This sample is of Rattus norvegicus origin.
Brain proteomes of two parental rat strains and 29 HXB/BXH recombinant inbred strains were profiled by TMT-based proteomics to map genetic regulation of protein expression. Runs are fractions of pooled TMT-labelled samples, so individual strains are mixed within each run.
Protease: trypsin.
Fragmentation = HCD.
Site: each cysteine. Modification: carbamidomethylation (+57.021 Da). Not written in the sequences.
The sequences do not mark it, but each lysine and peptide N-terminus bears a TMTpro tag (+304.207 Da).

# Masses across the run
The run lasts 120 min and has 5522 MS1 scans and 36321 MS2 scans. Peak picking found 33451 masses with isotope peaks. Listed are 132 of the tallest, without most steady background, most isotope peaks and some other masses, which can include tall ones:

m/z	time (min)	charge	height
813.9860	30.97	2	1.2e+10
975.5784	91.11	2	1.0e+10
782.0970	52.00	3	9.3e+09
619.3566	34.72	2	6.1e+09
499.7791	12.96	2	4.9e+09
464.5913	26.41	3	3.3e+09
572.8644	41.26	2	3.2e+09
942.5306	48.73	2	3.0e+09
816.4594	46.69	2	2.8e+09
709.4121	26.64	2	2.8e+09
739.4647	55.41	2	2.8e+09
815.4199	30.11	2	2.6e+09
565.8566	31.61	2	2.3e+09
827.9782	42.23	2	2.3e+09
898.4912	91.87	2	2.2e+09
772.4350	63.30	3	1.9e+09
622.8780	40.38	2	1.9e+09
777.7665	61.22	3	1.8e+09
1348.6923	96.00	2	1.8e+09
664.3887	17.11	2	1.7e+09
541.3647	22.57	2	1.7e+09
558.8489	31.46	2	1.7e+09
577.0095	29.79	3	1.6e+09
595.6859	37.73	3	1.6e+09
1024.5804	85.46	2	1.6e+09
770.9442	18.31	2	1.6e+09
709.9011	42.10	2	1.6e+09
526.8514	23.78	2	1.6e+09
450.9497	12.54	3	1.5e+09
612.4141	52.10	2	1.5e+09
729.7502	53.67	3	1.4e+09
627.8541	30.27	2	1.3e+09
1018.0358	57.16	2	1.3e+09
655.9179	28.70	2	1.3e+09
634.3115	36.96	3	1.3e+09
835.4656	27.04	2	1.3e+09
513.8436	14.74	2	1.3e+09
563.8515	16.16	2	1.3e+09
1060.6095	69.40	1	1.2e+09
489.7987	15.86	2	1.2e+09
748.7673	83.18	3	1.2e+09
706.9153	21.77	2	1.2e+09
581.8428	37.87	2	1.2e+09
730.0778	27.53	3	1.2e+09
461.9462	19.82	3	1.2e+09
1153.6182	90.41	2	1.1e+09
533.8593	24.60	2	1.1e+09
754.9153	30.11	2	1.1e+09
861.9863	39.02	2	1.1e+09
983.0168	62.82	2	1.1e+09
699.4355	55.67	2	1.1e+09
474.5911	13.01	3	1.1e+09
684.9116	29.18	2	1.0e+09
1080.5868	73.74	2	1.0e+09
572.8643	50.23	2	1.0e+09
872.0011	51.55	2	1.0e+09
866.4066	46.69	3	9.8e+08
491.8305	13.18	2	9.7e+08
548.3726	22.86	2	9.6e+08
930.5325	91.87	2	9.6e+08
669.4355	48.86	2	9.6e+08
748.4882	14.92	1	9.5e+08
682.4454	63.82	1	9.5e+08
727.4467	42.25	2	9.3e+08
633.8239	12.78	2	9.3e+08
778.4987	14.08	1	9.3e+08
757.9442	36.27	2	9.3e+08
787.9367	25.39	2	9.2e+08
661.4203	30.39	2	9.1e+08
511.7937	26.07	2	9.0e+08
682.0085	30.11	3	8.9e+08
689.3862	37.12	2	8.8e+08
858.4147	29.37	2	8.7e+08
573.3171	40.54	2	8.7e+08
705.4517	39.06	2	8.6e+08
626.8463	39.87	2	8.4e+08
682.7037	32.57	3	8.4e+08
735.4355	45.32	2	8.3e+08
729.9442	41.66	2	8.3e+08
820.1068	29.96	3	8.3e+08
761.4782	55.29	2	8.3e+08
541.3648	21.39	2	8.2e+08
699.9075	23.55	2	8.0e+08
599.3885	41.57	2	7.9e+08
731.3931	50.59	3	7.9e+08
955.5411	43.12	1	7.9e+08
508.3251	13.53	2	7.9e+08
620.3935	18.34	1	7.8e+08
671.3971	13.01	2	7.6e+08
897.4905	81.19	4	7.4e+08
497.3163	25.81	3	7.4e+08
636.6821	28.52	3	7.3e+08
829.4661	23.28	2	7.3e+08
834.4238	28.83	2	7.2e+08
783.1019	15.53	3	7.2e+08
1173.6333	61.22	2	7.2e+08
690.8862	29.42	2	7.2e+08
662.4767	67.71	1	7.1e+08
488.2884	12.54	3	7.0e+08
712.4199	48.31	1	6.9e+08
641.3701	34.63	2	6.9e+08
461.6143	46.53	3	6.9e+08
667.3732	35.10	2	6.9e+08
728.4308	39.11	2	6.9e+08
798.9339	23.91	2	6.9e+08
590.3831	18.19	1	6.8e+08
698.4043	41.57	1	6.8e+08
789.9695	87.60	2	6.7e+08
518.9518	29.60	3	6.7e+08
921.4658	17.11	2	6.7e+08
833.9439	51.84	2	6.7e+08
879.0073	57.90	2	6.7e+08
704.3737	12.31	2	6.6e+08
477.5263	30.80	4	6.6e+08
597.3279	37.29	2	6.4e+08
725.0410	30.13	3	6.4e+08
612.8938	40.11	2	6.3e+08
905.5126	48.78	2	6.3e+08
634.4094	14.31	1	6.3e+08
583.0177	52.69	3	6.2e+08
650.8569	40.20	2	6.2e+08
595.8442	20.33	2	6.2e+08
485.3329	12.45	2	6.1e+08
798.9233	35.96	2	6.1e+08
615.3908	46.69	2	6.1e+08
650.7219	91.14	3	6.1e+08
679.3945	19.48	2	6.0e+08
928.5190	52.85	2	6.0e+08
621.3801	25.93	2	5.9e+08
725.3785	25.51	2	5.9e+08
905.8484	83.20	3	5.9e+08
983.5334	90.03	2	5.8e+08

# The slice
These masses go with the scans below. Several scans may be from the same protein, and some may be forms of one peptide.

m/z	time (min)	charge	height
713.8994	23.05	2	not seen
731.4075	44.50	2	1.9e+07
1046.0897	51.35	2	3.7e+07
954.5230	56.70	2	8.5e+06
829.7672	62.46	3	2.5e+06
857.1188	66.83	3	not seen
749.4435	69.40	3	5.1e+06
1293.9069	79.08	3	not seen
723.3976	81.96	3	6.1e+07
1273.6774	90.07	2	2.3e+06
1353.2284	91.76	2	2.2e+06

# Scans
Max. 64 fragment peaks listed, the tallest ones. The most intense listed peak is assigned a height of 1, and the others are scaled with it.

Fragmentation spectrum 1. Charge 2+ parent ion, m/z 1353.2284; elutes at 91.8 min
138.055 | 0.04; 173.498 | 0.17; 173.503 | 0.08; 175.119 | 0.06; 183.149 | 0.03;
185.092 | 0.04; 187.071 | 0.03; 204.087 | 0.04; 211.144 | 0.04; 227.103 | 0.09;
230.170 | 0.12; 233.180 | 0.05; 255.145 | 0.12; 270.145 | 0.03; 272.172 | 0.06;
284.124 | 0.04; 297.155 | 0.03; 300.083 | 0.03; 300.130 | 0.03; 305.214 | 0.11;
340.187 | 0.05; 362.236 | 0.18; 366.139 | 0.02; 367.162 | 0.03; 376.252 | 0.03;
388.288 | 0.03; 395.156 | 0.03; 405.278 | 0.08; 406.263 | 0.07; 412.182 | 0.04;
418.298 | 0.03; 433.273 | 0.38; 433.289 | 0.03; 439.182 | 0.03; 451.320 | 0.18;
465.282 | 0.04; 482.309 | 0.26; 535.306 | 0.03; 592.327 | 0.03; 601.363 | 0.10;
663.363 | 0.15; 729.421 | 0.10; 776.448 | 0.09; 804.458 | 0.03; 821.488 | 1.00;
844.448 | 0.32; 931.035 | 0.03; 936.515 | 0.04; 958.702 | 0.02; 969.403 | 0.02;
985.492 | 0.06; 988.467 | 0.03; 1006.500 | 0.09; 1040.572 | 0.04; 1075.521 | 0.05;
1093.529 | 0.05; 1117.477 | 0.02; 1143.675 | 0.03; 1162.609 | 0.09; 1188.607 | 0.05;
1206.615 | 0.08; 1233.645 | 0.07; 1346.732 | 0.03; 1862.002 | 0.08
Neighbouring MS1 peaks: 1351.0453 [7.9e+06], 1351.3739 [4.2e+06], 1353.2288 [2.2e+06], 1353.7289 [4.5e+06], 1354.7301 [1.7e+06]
Peak labels:
- y1, 175.119
- y2, 272.172
- y4, 482.309
- y7, 821.488
- y8, 936.515
- y10, 1162.609
- y11, 1233.645
- y12, 1346.732
- y17, 1862.002
- b1, 362.236
- b2, 433.273
- b4, 601.363
- b5, 729.421
- b6, 844.448
- b8, 1040.572
- y2-NH3, 255.145
- y4-NH3, 465.282
- y7-NH3, 804.458
- a2, 405.278
- internal PL-CO, 183.149
- internal PL, 211.144
- internal PE, 227.103
- internal PAQ, 297.155
- internal PLE, 340.187
- internal PAQD, 412.182
- internal PEDP, 439.182
- whole tag, 305.214
Suggested sequence: GAPAQDPVFTALAPEDPLEPLPR - 99%

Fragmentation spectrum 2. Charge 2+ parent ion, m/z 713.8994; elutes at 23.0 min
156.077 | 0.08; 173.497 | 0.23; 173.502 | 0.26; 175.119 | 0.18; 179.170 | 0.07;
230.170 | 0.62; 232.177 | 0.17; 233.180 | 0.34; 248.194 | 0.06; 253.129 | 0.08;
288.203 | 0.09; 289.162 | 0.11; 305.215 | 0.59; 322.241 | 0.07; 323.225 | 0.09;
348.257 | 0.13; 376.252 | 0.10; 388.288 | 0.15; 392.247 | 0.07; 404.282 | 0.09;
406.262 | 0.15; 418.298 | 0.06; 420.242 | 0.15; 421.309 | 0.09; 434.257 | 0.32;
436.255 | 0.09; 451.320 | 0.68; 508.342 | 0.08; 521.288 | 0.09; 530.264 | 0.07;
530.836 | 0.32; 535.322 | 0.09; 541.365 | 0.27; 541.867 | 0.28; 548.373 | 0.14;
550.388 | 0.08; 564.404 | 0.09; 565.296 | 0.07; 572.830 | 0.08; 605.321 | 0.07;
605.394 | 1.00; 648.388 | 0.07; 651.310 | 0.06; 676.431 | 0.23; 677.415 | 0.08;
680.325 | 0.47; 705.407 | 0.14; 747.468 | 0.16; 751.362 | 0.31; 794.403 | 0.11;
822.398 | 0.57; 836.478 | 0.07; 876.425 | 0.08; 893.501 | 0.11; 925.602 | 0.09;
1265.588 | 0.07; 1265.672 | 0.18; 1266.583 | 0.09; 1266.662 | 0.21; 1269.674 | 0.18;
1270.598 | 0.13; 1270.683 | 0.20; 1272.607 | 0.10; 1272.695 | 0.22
Peak labels:
- y1, 451.320
- y2, 508.342
- y3, 605.394
- y4, 676.431
- y5, 747.468
- b1, 434.257
- b2, 565.296
- b3, 680.325
- b4, 751.362
- b5, 822.398
- a1, 406.262
- a5, 794.403
- whole tag, 305.215
Suggested sequence: EMDAAPGK - 99%

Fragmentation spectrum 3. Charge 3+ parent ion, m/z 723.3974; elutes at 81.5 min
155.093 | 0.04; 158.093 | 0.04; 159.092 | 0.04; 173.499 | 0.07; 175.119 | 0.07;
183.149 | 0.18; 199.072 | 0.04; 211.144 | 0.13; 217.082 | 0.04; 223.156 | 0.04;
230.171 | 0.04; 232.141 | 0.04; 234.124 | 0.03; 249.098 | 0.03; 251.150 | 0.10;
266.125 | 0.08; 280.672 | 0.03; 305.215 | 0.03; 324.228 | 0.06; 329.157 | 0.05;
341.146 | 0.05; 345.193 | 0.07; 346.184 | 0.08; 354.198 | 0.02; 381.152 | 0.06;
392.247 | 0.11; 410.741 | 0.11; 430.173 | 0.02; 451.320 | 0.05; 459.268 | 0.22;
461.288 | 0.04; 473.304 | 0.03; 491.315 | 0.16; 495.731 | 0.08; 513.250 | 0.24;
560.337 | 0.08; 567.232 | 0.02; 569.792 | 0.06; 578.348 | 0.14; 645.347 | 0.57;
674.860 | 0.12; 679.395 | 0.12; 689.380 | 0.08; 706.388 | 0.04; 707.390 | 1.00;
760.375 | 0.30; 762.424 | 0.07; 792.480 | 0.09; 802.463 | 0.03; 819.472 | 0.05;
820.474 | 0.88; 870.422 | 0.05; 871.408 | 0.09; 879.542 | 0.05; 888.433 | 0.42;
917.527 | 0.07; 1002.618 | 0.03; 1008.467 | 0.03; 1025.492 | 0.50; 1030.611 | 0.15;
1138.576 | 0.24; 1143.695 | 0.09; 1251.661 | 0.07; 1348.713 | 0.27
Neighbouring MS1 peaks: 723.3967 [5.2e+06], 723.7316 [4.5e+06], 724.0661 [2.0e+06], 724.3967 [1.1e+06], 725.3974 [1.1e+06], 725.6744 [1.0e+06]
Peak labels:
- y1, 175.119
- y2, 232.141
- y3, 346.184
- y4, 459.268
- y5, 645.347
- y6, 760.375
- y7, 888.433
- y8, 1025.492
- y8^2, 513.250
- y9, 1138.576
- y9^2, 569.792
- y10, 1251.661
- y11, 1348.713
- y11^2, 674.860
- b1, 392.247
- b2, 491.315
- b3, 578.348
- b4, 707.390
- b5, 820.474
- b6, 917.527
- b7, 1030.611
- b8, 1143.695
- b11^2, 762.424
- y1-NH3, 158.093
- y3-NH3, 329.157
- y7-H2O, 870.422
- y7-NH3, 871.408
- y8-NH3, 1008.467
- b2-H2O, 473.304
- b3-H2O, 560.337
- b4-H2O, 689.380
- b5-H2O, 802.463
- a4, 679.395
- a5, 792.480
- a7, 1002.618
- internal LP-CO, 183.149
- internal SE-H2O, 199.072
- internal LP, 211.144
- internal SE, 217.082
- internal LH-CO, 223.156
- internal LH, 251.150
- internal HQ, 266.125
- internal LPI, 324.228
- internal HQD, 381.152
- internal QDW, 430.173
- internal PILH, 461.288
- internal HQDW, 567.232
- imm(W), 159.092
- whole tag, 305.215
Suggested sequence: SVSELPILHQDWLNGR - 99%

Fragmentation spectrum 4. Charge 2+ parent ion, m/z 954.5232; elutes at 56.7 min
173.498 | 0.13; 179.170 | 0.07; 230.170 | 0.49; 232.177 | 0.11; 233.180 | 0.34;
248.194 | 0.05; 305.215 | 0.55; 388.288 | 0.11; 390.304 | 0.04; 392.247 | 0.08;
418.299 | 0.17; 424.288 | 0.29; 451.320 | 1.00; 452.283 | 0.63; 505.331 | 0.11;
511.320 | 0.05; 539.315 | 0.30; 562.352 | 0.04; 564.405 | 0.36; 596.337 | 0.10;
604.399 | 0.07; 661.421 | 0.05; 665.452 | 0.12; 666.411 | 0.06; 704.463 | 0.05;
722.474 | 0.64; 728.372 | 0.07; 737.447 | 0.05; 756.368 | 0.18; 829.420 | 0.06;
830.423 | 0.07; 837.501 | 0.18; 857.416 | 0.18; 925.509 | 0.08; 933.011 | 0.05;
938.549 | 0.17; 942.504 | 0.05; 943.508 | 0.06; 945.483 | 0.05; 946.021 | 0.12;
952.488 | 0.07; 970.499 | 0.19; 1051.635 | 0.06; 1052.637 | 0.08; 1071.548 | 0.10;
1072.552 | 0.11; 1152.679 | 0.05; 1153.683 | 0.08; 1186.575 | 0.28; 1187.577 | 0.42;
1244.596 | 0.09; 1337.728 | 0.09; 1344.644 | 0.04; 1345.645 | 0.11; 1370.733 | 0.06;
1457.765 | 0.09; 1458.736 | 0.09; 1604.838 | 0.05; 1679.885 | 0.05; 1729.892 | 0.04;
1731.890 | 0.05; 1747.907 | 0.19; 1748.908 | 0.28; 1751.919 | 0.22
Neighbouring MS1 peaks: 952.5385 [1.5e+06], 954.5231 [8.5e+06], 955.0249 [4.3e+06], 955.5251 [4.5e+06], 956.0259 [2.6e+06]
Peak labels:
- y1, 451.320
- y2, 564.405
- y3, 665.452
- y4, 722.474
- y5, 837.501
- y6, 938.549
- y7, 1051.635
- y8, 1152.679
- b1, 452.283
- b2, 539.315
- b3, 596.337
- b4, 756.368
- b5, 857.416
- b6, 970.499
- b7, 1071.548
- b8, 1186.575
- b10, 1344.644
- y4-H2O, 704.463
- b6-H2O, 952.488
- a1, 424.288
- a2, 511.320
- a4, 728.372
- a5, 829.420
- a6, 942.504
- whole tag, 305.215
- a6+i, 943.508
- y7+i, 1052.637
- b7+i, 1072.552
Suggested sequence: FSGCTLTDGTLK - 99%

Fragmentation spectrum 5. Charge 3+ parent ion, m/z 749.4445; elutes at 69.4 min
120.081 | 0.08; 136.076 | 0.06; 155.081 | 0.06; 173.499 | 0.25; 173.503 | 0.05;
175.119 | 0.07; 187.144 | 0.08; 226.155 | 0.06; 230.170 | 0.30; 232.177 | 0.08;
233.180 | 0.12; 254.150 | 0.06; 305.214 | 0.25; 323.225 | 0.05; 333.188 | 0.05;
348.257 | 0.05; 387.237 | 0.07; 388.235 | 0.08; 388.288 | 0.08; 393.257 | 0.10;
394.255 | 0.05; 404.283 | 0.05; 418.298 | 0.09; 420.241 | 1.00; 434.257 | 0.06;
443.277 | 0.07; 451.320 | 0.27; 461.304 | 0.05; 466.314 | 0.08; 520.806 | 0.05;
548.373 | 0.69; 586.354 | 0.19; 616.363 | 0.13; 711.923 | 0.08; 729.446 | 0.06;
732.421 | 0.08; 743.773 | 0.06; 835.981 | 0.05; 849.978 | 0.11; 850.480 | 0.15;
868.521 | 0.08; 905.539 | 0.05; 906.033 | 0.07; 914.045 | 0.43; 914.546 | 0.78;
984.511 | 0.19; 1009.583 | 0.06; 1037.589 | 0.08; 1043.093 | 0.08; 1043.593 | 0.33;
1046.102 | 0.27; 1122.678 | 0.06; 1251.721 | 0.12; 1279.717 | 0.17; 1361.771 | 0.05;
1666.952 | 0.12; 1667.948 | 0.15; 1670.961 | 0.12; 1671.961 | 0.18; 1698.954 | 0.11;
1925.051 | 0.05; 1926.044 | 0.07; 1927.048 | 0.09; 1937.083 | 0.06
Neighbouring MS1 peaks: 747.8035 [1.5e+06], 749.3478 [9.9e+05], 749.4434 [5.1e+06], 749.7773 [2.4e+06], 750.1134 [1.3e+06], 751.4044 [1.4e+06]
Peak labels:
- y1, 451.320
- y2, 548.373
- y10, 1361.771
- y14^2, 914.045
- b1, 420.241
- b3, 616.363
- b4, 729.446
- b5^2, 443.277
- b11^2, 711.923
- b13, 1698.954
- b13^2, 849.978
- y14-NH3^2, 905.539
- b5-NH3, 868.521
- a13, 1670.961
- parent-NH3^3, 743.773
- internal PGV, 254.150
- internal PVLR, 466.314
- imm(F), 120.081
- whole tag, 305.214
- b13^2+i, 850.480
- y14-NH3^2+i, 906.033
- y14^2+i, 914.546
- a13+i, 1671.961
Suggested sequence: DPVLRPGVLGNFEPK - 99%

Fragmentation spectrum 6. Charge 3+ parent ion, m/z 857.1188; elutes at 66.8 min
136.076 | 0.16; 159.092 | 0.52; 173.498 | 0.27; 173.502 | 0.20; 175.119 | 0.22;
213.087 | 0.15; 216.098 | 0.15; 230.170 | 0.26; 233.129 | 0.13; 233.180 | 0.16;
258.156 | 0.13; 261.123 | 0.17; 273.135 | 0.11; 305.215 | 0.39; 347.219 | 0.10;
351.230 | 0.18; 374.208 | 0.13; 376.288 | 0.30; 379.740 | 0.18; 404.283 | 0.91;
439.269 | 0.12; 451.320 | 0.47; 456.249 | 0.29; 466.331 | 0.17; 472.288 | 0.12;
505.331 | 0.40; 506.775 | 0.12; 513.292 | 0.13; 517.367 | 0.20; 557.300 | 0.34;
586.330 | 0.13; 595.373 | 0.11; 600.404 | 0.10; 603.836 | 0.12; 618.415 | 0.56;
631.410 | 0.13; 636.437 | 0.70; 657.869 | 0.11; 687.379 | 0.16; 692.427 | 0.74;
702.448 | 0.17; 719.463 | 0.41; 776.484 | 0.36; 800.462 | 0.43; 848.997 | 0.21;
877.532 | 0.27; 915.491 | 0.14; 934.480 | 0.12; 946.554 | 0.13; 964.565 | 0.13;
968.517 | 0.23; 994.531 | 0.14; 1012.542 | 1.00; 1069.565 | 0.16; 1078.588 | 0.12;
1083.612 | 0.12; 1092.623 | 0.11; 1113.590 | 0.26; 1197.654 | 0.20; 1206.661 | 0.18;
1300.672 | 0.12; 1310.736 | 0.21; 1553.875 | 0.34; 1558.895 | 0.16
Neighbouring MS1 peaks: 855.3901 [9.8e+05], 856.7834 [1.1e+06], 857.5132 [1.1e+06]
Peak labels:
- y1, 175.119
- b1, 404.283
- b2, 505.331
- b3, 618.415
- b4, 719.463
- b5, 776.484
- b6, 877.532
- b7, 964.565
- b8, 1092.623
- b9, 1206.661
- y2-H2O, 258.156
- y4-CH4SO, 472.288
- y5-CH4SO, 586.330
- y6-CH4SO, 687.379
- y7-CH4SO, 800.462
- y8-CH4SO, 915.491
- y9-CH4SO, 1012.542
- y10-CH4SO, 1113.590
- b3-H2O, 600.404
- b7-H2O, 946.554
- a1, 376.288
- imm(W), 159.092
- whole tag, 305.215
Suggested sequence: VTITGTSQNWTPDLTNLM[Oxidation]TR - 90%

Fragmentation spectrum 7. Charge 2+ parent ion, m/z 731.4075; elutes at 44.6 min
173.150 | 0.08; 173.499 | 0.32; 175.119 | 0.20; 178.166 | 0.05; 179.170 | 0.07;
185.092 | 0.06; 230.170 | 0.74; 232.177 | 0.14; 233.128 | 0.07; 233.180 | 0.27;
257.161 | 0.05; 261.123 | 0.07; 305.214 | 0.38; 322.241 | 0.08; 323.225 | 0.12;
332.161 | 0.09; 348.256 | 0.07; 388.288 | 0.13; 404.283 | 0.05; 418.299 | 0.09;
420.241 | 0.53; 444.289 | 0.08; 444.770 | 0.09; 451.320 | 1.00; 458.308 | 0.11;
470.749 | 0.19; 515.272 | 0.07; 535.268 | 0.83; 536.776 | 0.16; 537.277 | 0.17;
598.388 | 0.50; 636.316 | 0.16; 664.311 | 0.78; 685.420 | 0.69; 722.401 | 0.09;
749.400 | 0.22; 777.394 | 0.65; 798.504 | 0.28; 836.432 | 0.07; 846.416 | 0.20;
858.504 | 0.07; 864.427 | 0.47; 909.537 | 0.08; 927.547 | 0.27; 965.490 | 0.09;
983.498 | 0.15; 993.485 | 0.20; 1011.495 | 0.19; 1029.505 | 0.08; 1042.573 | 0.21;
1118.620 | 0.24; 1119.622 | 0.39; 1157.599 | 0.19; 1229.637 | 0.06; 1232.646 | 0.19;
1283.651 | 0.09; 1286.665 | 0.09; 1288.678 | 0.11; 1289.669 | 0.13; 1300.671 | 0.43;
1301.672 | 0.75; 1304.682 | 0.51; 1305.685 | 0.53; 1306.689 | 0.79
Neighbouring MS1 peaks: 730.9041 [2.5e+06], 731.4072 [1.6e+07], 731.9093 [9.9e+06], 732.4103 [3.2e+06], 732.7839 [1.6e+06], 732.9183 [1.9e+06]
Peak labels:
- y1, 451.320
- y2, 598.388
- y3, 685.420
- y4, 798.504
- y5, 927.547
- y6, 1042.573
- b1, 420.241
- b2, 535.268
- b3, 664.311
- b4, 777.394
- b5, 864.427
- b6, 1011.495
- y5-H2O, 909.537
- b5-H2O, 846.416
- b6-H2O, 993.485
- a3, 636.316
- a4, 749.400
- a5, 836.432
- a6, 983.498
- parent-H2O^2, 722.401
- whole tag, 305.214
Suggested sequence: DDELSFK - 99%

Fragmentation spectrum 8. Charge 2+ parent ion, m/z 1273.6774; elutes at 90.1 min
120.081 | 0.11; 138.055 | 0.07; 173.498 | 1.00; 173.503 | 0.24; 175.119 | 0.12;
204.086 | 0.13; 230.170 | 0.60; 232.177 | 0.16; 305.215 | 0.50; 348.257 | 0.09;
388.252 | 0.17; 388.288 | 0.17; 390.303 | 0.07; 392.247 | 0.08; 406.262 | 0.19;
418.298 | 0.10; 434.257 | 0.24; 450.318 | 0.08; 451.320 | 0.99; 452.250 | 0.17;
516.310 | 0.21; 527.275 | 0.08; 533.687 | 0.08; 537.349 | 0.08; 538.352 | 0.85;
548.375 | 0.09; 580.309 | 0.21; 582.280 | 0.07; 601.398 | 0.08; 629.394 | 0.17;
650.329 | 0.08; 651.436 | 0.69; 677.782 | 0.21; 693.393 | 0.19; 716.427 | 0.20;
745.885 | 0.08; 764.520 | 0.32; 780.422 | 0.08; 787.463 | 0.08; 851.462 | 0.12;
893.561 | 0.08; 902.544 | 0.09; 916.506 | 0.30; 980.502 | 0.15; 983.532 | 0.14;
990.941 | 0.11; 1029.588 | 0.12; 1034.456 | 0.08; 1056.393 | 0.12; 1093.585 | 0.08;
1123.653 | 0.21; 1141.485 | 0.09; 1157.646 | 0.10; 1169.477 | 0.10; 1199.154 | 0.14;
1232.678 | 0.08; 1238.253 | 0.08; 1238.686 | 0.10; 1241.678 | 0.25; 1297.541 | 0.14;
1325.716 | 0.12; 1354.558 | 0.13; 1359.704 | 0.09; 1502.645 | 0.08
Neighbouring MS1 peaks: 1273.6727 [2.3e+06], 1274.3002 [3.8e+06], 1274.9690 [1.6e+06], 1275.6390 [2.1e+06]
Peak labels:
- y1, 451.320
- y2, 538.352
- y3, 651.436
- y4, 764.520
- y5, 893.561
- y7, 1123.653
- y8, 1238.686
- y9, 1325.716
- b1, 452.250
- b2, 580.309
- b3, 693.393
- b4, 780.422
- b5, 851.462
- b6, 980.502
- b7, 1093.585
- b2-CH4SO, 516.310
- b3-CH4SO, 629.394
- b4-CH4SO, 716.427
- b5-CH4SO, 787.463
- b6-CH4SO, 916.506
- b7-CH4SO, 1029.588
- b8-CH4SO, 1157.646
- b10-CH4SO, 1359.704
- parent-CH4SO^2, 1241.678
- whole tag, 305.215
Suggested sequence: M[Oxidation]QLSAELQSDTEEILSK - 99%

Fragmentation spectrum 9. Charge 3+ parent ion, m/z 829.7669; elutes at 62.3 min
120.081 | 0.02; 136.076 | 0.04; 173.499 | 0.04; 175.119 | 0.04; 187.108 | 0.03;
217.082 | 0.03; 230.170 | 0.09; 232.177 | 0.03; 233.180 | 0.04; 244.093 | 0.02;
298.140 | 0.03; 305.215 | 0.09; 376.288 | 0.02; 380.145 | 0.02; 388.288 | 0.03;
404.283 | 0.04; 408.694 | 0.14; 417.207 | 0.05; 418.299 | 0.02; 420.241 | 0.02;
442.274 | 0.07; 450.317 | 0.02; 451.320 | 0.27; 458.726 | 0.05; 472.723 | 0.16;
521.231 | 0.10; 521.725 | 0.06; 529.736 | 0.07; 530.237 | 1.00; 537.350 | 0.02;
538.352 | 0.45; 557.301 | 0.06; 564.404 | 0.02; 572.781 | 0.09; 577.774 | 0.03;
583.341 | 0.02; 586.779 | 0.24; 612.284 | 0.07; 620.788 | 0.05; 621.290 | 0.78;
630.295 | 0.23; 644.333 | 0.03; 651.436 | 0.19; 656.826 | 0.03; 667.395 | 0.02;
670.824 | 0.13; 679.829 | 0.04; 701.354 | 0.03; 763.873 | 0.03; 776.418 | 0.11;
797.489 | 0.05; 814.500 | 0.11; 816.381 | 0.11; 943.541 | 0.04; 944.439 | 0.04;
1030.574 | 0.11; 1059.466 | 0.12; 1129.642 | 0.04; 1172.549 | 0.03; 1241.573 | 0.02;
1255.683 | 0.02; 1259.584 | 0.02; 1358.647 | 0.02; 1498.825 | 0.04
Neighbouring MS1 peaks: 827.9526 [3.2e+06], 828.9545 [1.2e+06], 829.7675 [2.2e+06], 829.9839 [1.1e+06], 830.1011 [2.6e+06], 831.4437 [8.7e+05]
Peak labels:
- y1, 451.320
- y2, 538.352
- y3, 651.436
- y4, 814.500
- y5, 943.541
- y6, 1030.574
- y7, 1129.642
- b1, 442.274
- b2, 557.301
- b3, 644.333
- b4, 701.354
- b5, 816.381
- b5^2, 408.694
- b6, 944.439
- b6^2, 472.723
- b7, 1059.466
- b7^2, 530.237
- b8, 1172.549
- b8^2, 586.779
- b9, 1259.584
- b9^2, 630.295
- b10, 1358.647
- b10^2, 679.829
- b7-H2O^2, 521.231
- b7-NH3^2, 521.725
- b8-H2O^2, 577.774
- b9-H2O, 1241.573
- b9-H2O^2, 621.290
- b10-H2O^2, 670.824
- b12-H2O^2, 763.873
- internal SV, 187.108
- internal SE, 217.082
- internal DQ, 244.093
- internal SEY, 380.145
- imm(Y), 136.076
- whole tag, 305.215
Suggested sequence: HDSGDQDISVVSEYISK - 99%

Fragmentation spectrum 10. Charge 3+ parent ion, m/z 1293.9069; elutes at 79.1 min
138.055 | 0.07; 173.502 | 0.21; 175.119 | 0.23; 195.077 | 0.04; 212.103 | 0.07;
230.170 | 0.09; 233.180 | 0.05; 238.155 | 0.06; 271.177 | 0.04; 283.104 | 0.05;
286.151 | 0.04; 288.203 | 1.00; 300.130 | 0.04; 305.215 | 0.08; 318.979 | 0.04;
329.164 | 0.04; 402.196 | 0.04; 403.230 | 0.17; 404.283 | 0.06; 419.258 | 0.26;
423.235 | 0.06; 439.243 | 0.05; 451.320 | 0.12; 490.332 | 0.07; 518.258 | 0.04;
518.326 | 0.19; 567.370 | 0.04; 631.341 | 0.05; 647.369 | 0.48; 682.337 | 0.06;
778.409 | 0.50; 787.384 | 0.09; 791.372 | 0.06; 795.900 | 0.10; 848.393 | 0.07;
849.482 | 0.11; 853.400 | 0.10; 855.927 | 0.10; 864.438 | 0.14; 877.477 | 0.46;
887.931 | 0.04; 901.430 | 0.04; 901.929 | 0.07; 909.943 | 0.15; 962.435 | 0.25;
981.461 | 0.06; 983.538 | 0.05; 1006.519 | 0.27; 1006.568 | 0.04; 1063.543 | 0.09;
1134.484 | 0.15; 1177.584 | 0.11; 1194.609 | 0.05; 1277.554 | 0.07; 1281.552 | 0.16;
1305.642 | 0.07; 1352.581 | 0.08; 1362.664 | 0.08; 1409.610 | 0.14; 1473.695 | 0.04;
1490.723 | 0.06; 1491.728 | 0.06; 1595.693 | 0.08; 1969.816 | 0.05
Peak labels:
- y1, 175.119
- y2, 288.203
- y3, 403.230
- y4, 518.258
- y5, 631.341
- y6, 791.372
- y7, 848.393
- y8, 962.435
- y10, 1134.484
- y11, 1281.552
- y12, 1352.581
- y13, 1409.610
- y14, 1595.693
- y17, 1969.816
- b1, 419.258
- b2, 518.326
- b3, 647.369
- b4, 778.409
- b5, 877.477
- b6, 1006.519
- b7, 1063.543
- b8, 1177.584
- b9, 1305.642
- b10, 1362.664
- b11, 1490.723
- y2-NH3, 271.177
- b11-NH3, 1473.695
- a2, 490.332
- a5, 849.482
- internal GNQ, 300.130
- whole tag, 305.215
- b11+i, 1491.728
Suggested sequence: NVEMVEGNQGQM[Oxidation]CINMEWGAFGDNGCLDDIR - 75%; or NVEMVEGNQGQMCINM[Oxidation]EWGAFGDNGCLDDIR - 15%

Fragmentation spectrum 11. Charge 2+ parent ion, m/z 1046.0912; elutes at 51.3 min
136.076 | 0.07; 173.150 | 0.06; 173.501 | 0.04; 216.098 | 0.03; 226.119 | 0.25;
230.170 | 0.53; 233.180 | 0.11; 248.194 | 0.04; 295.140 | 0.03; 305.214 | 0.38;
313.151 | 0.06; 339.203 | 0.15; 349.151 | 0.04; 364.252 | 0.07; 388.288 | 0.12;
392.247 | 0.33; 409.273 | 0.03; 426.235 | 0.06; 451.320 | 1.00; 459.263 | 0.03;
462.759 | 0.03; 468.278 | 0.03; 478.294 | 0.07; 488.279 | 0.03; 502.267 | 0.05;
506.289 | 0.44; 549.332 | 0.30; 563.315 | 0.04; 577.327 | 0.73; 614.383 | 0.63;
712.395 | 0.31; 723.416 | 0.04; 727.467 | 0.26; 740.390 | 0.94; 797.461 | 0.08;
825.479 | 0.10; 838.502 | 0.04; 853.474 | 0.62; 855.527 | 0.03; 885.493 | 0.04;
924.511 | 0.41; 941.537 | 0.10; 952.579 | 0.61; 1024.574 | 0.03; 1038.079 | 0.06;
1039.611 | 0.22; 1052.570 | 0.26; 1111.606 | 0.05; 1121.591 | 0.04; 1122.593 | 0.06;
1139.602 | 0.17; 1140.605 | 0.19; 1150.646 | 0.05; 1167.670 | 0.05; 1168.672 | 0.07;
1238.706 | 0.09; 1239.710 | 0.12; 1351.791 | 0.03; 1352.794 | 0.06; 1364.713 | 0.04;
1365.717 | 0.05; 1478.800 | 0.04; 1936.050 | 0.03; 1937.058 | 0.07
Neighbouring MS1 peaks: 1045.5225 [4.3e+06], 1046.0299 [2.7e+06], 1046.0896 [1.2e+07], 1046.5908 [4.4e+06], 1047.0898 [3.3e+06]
Peak labels:
- y1, 451.320
- y2, 614.383
- y3, 727.467
- y4, 855.527
- y5, 952.579
- y6, 1039.611
- y7, 1167.670
- y8, 1238.706
- y9, 1351.791
- b1, 392.247
- b2, 506.289
- b3, 577.327
- b4, 740.390
- b5, 853.474
- b6, 924.511
- b7, 1052.570
- b8, 1139.602
- b10, 1364.713
- y4-NH3, 838.502
- y7-NH3, 1150.646
- b2-H2O, 488.279
- b8-H2O, 1121.591
- a1, 364.252
- a2, 478.294
- a3, 549.332
- a4, 712.395
- a5, 825.479
- a7, 1024.574
- a8, 1111.606
- internal QS, 216.098
- internal PQ, 226.119
- internal QSP-H2O, 295.140
- internal QSP, 313.151
- internal PQL, 339.203
- internal NAY, 349.151
- internal SPQL, 426.235
- internal PQLY, 502.267
- imm(Y), 136.076
- whole tag, 305.214
- b8+i, 1140.605
- y8+i, 1239.710
- b10+i, 1365.717
Suggested sequence: SNAYLAQSPQLYK - 99%

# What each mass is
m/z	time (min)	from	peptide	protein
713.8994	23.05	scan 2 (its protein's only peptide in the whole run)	EMDAAPGK	Sdad1 (rests on one peptide)
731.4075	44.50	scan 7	DDELSFK	Abi1 (or a close relative)
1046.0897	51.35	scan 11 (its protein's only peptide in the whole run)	SNAYLAQSPQLYK	Dars1 (rests on one peptide)
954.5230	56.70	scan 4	FSGCTLTDGTLK	Vps53
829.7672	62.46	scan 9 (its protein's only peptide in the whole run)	HDSGDQDISVVSEYISK	Nt5e (rests on one peptide)
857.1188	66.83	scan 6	VTITGTSQNWTPDLTNLM[Oxidation]TR	Omp
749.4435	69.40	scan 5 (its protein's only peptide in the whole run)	DPVLRPGVLGNFEPK	Galnt7 (rests on one peptide)
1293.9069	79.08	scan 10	NVEMVEGNQGQM[Oxidation]CINMEWGAFGDNGCLDDIR (site uncertain)	Hk1
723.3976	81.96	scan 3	SVSELPILHQDWLNGR	Ig gamma-1 chain C region (P20759)
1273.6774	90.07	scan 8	M[Oxidation]QLSAELQSDTEEILSK	Snrnp200
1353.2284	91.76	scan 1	GAPAQDPVFTALAPEDPLEPLPR	UPF0449 protein C19orf25 homolog (Q6AY72)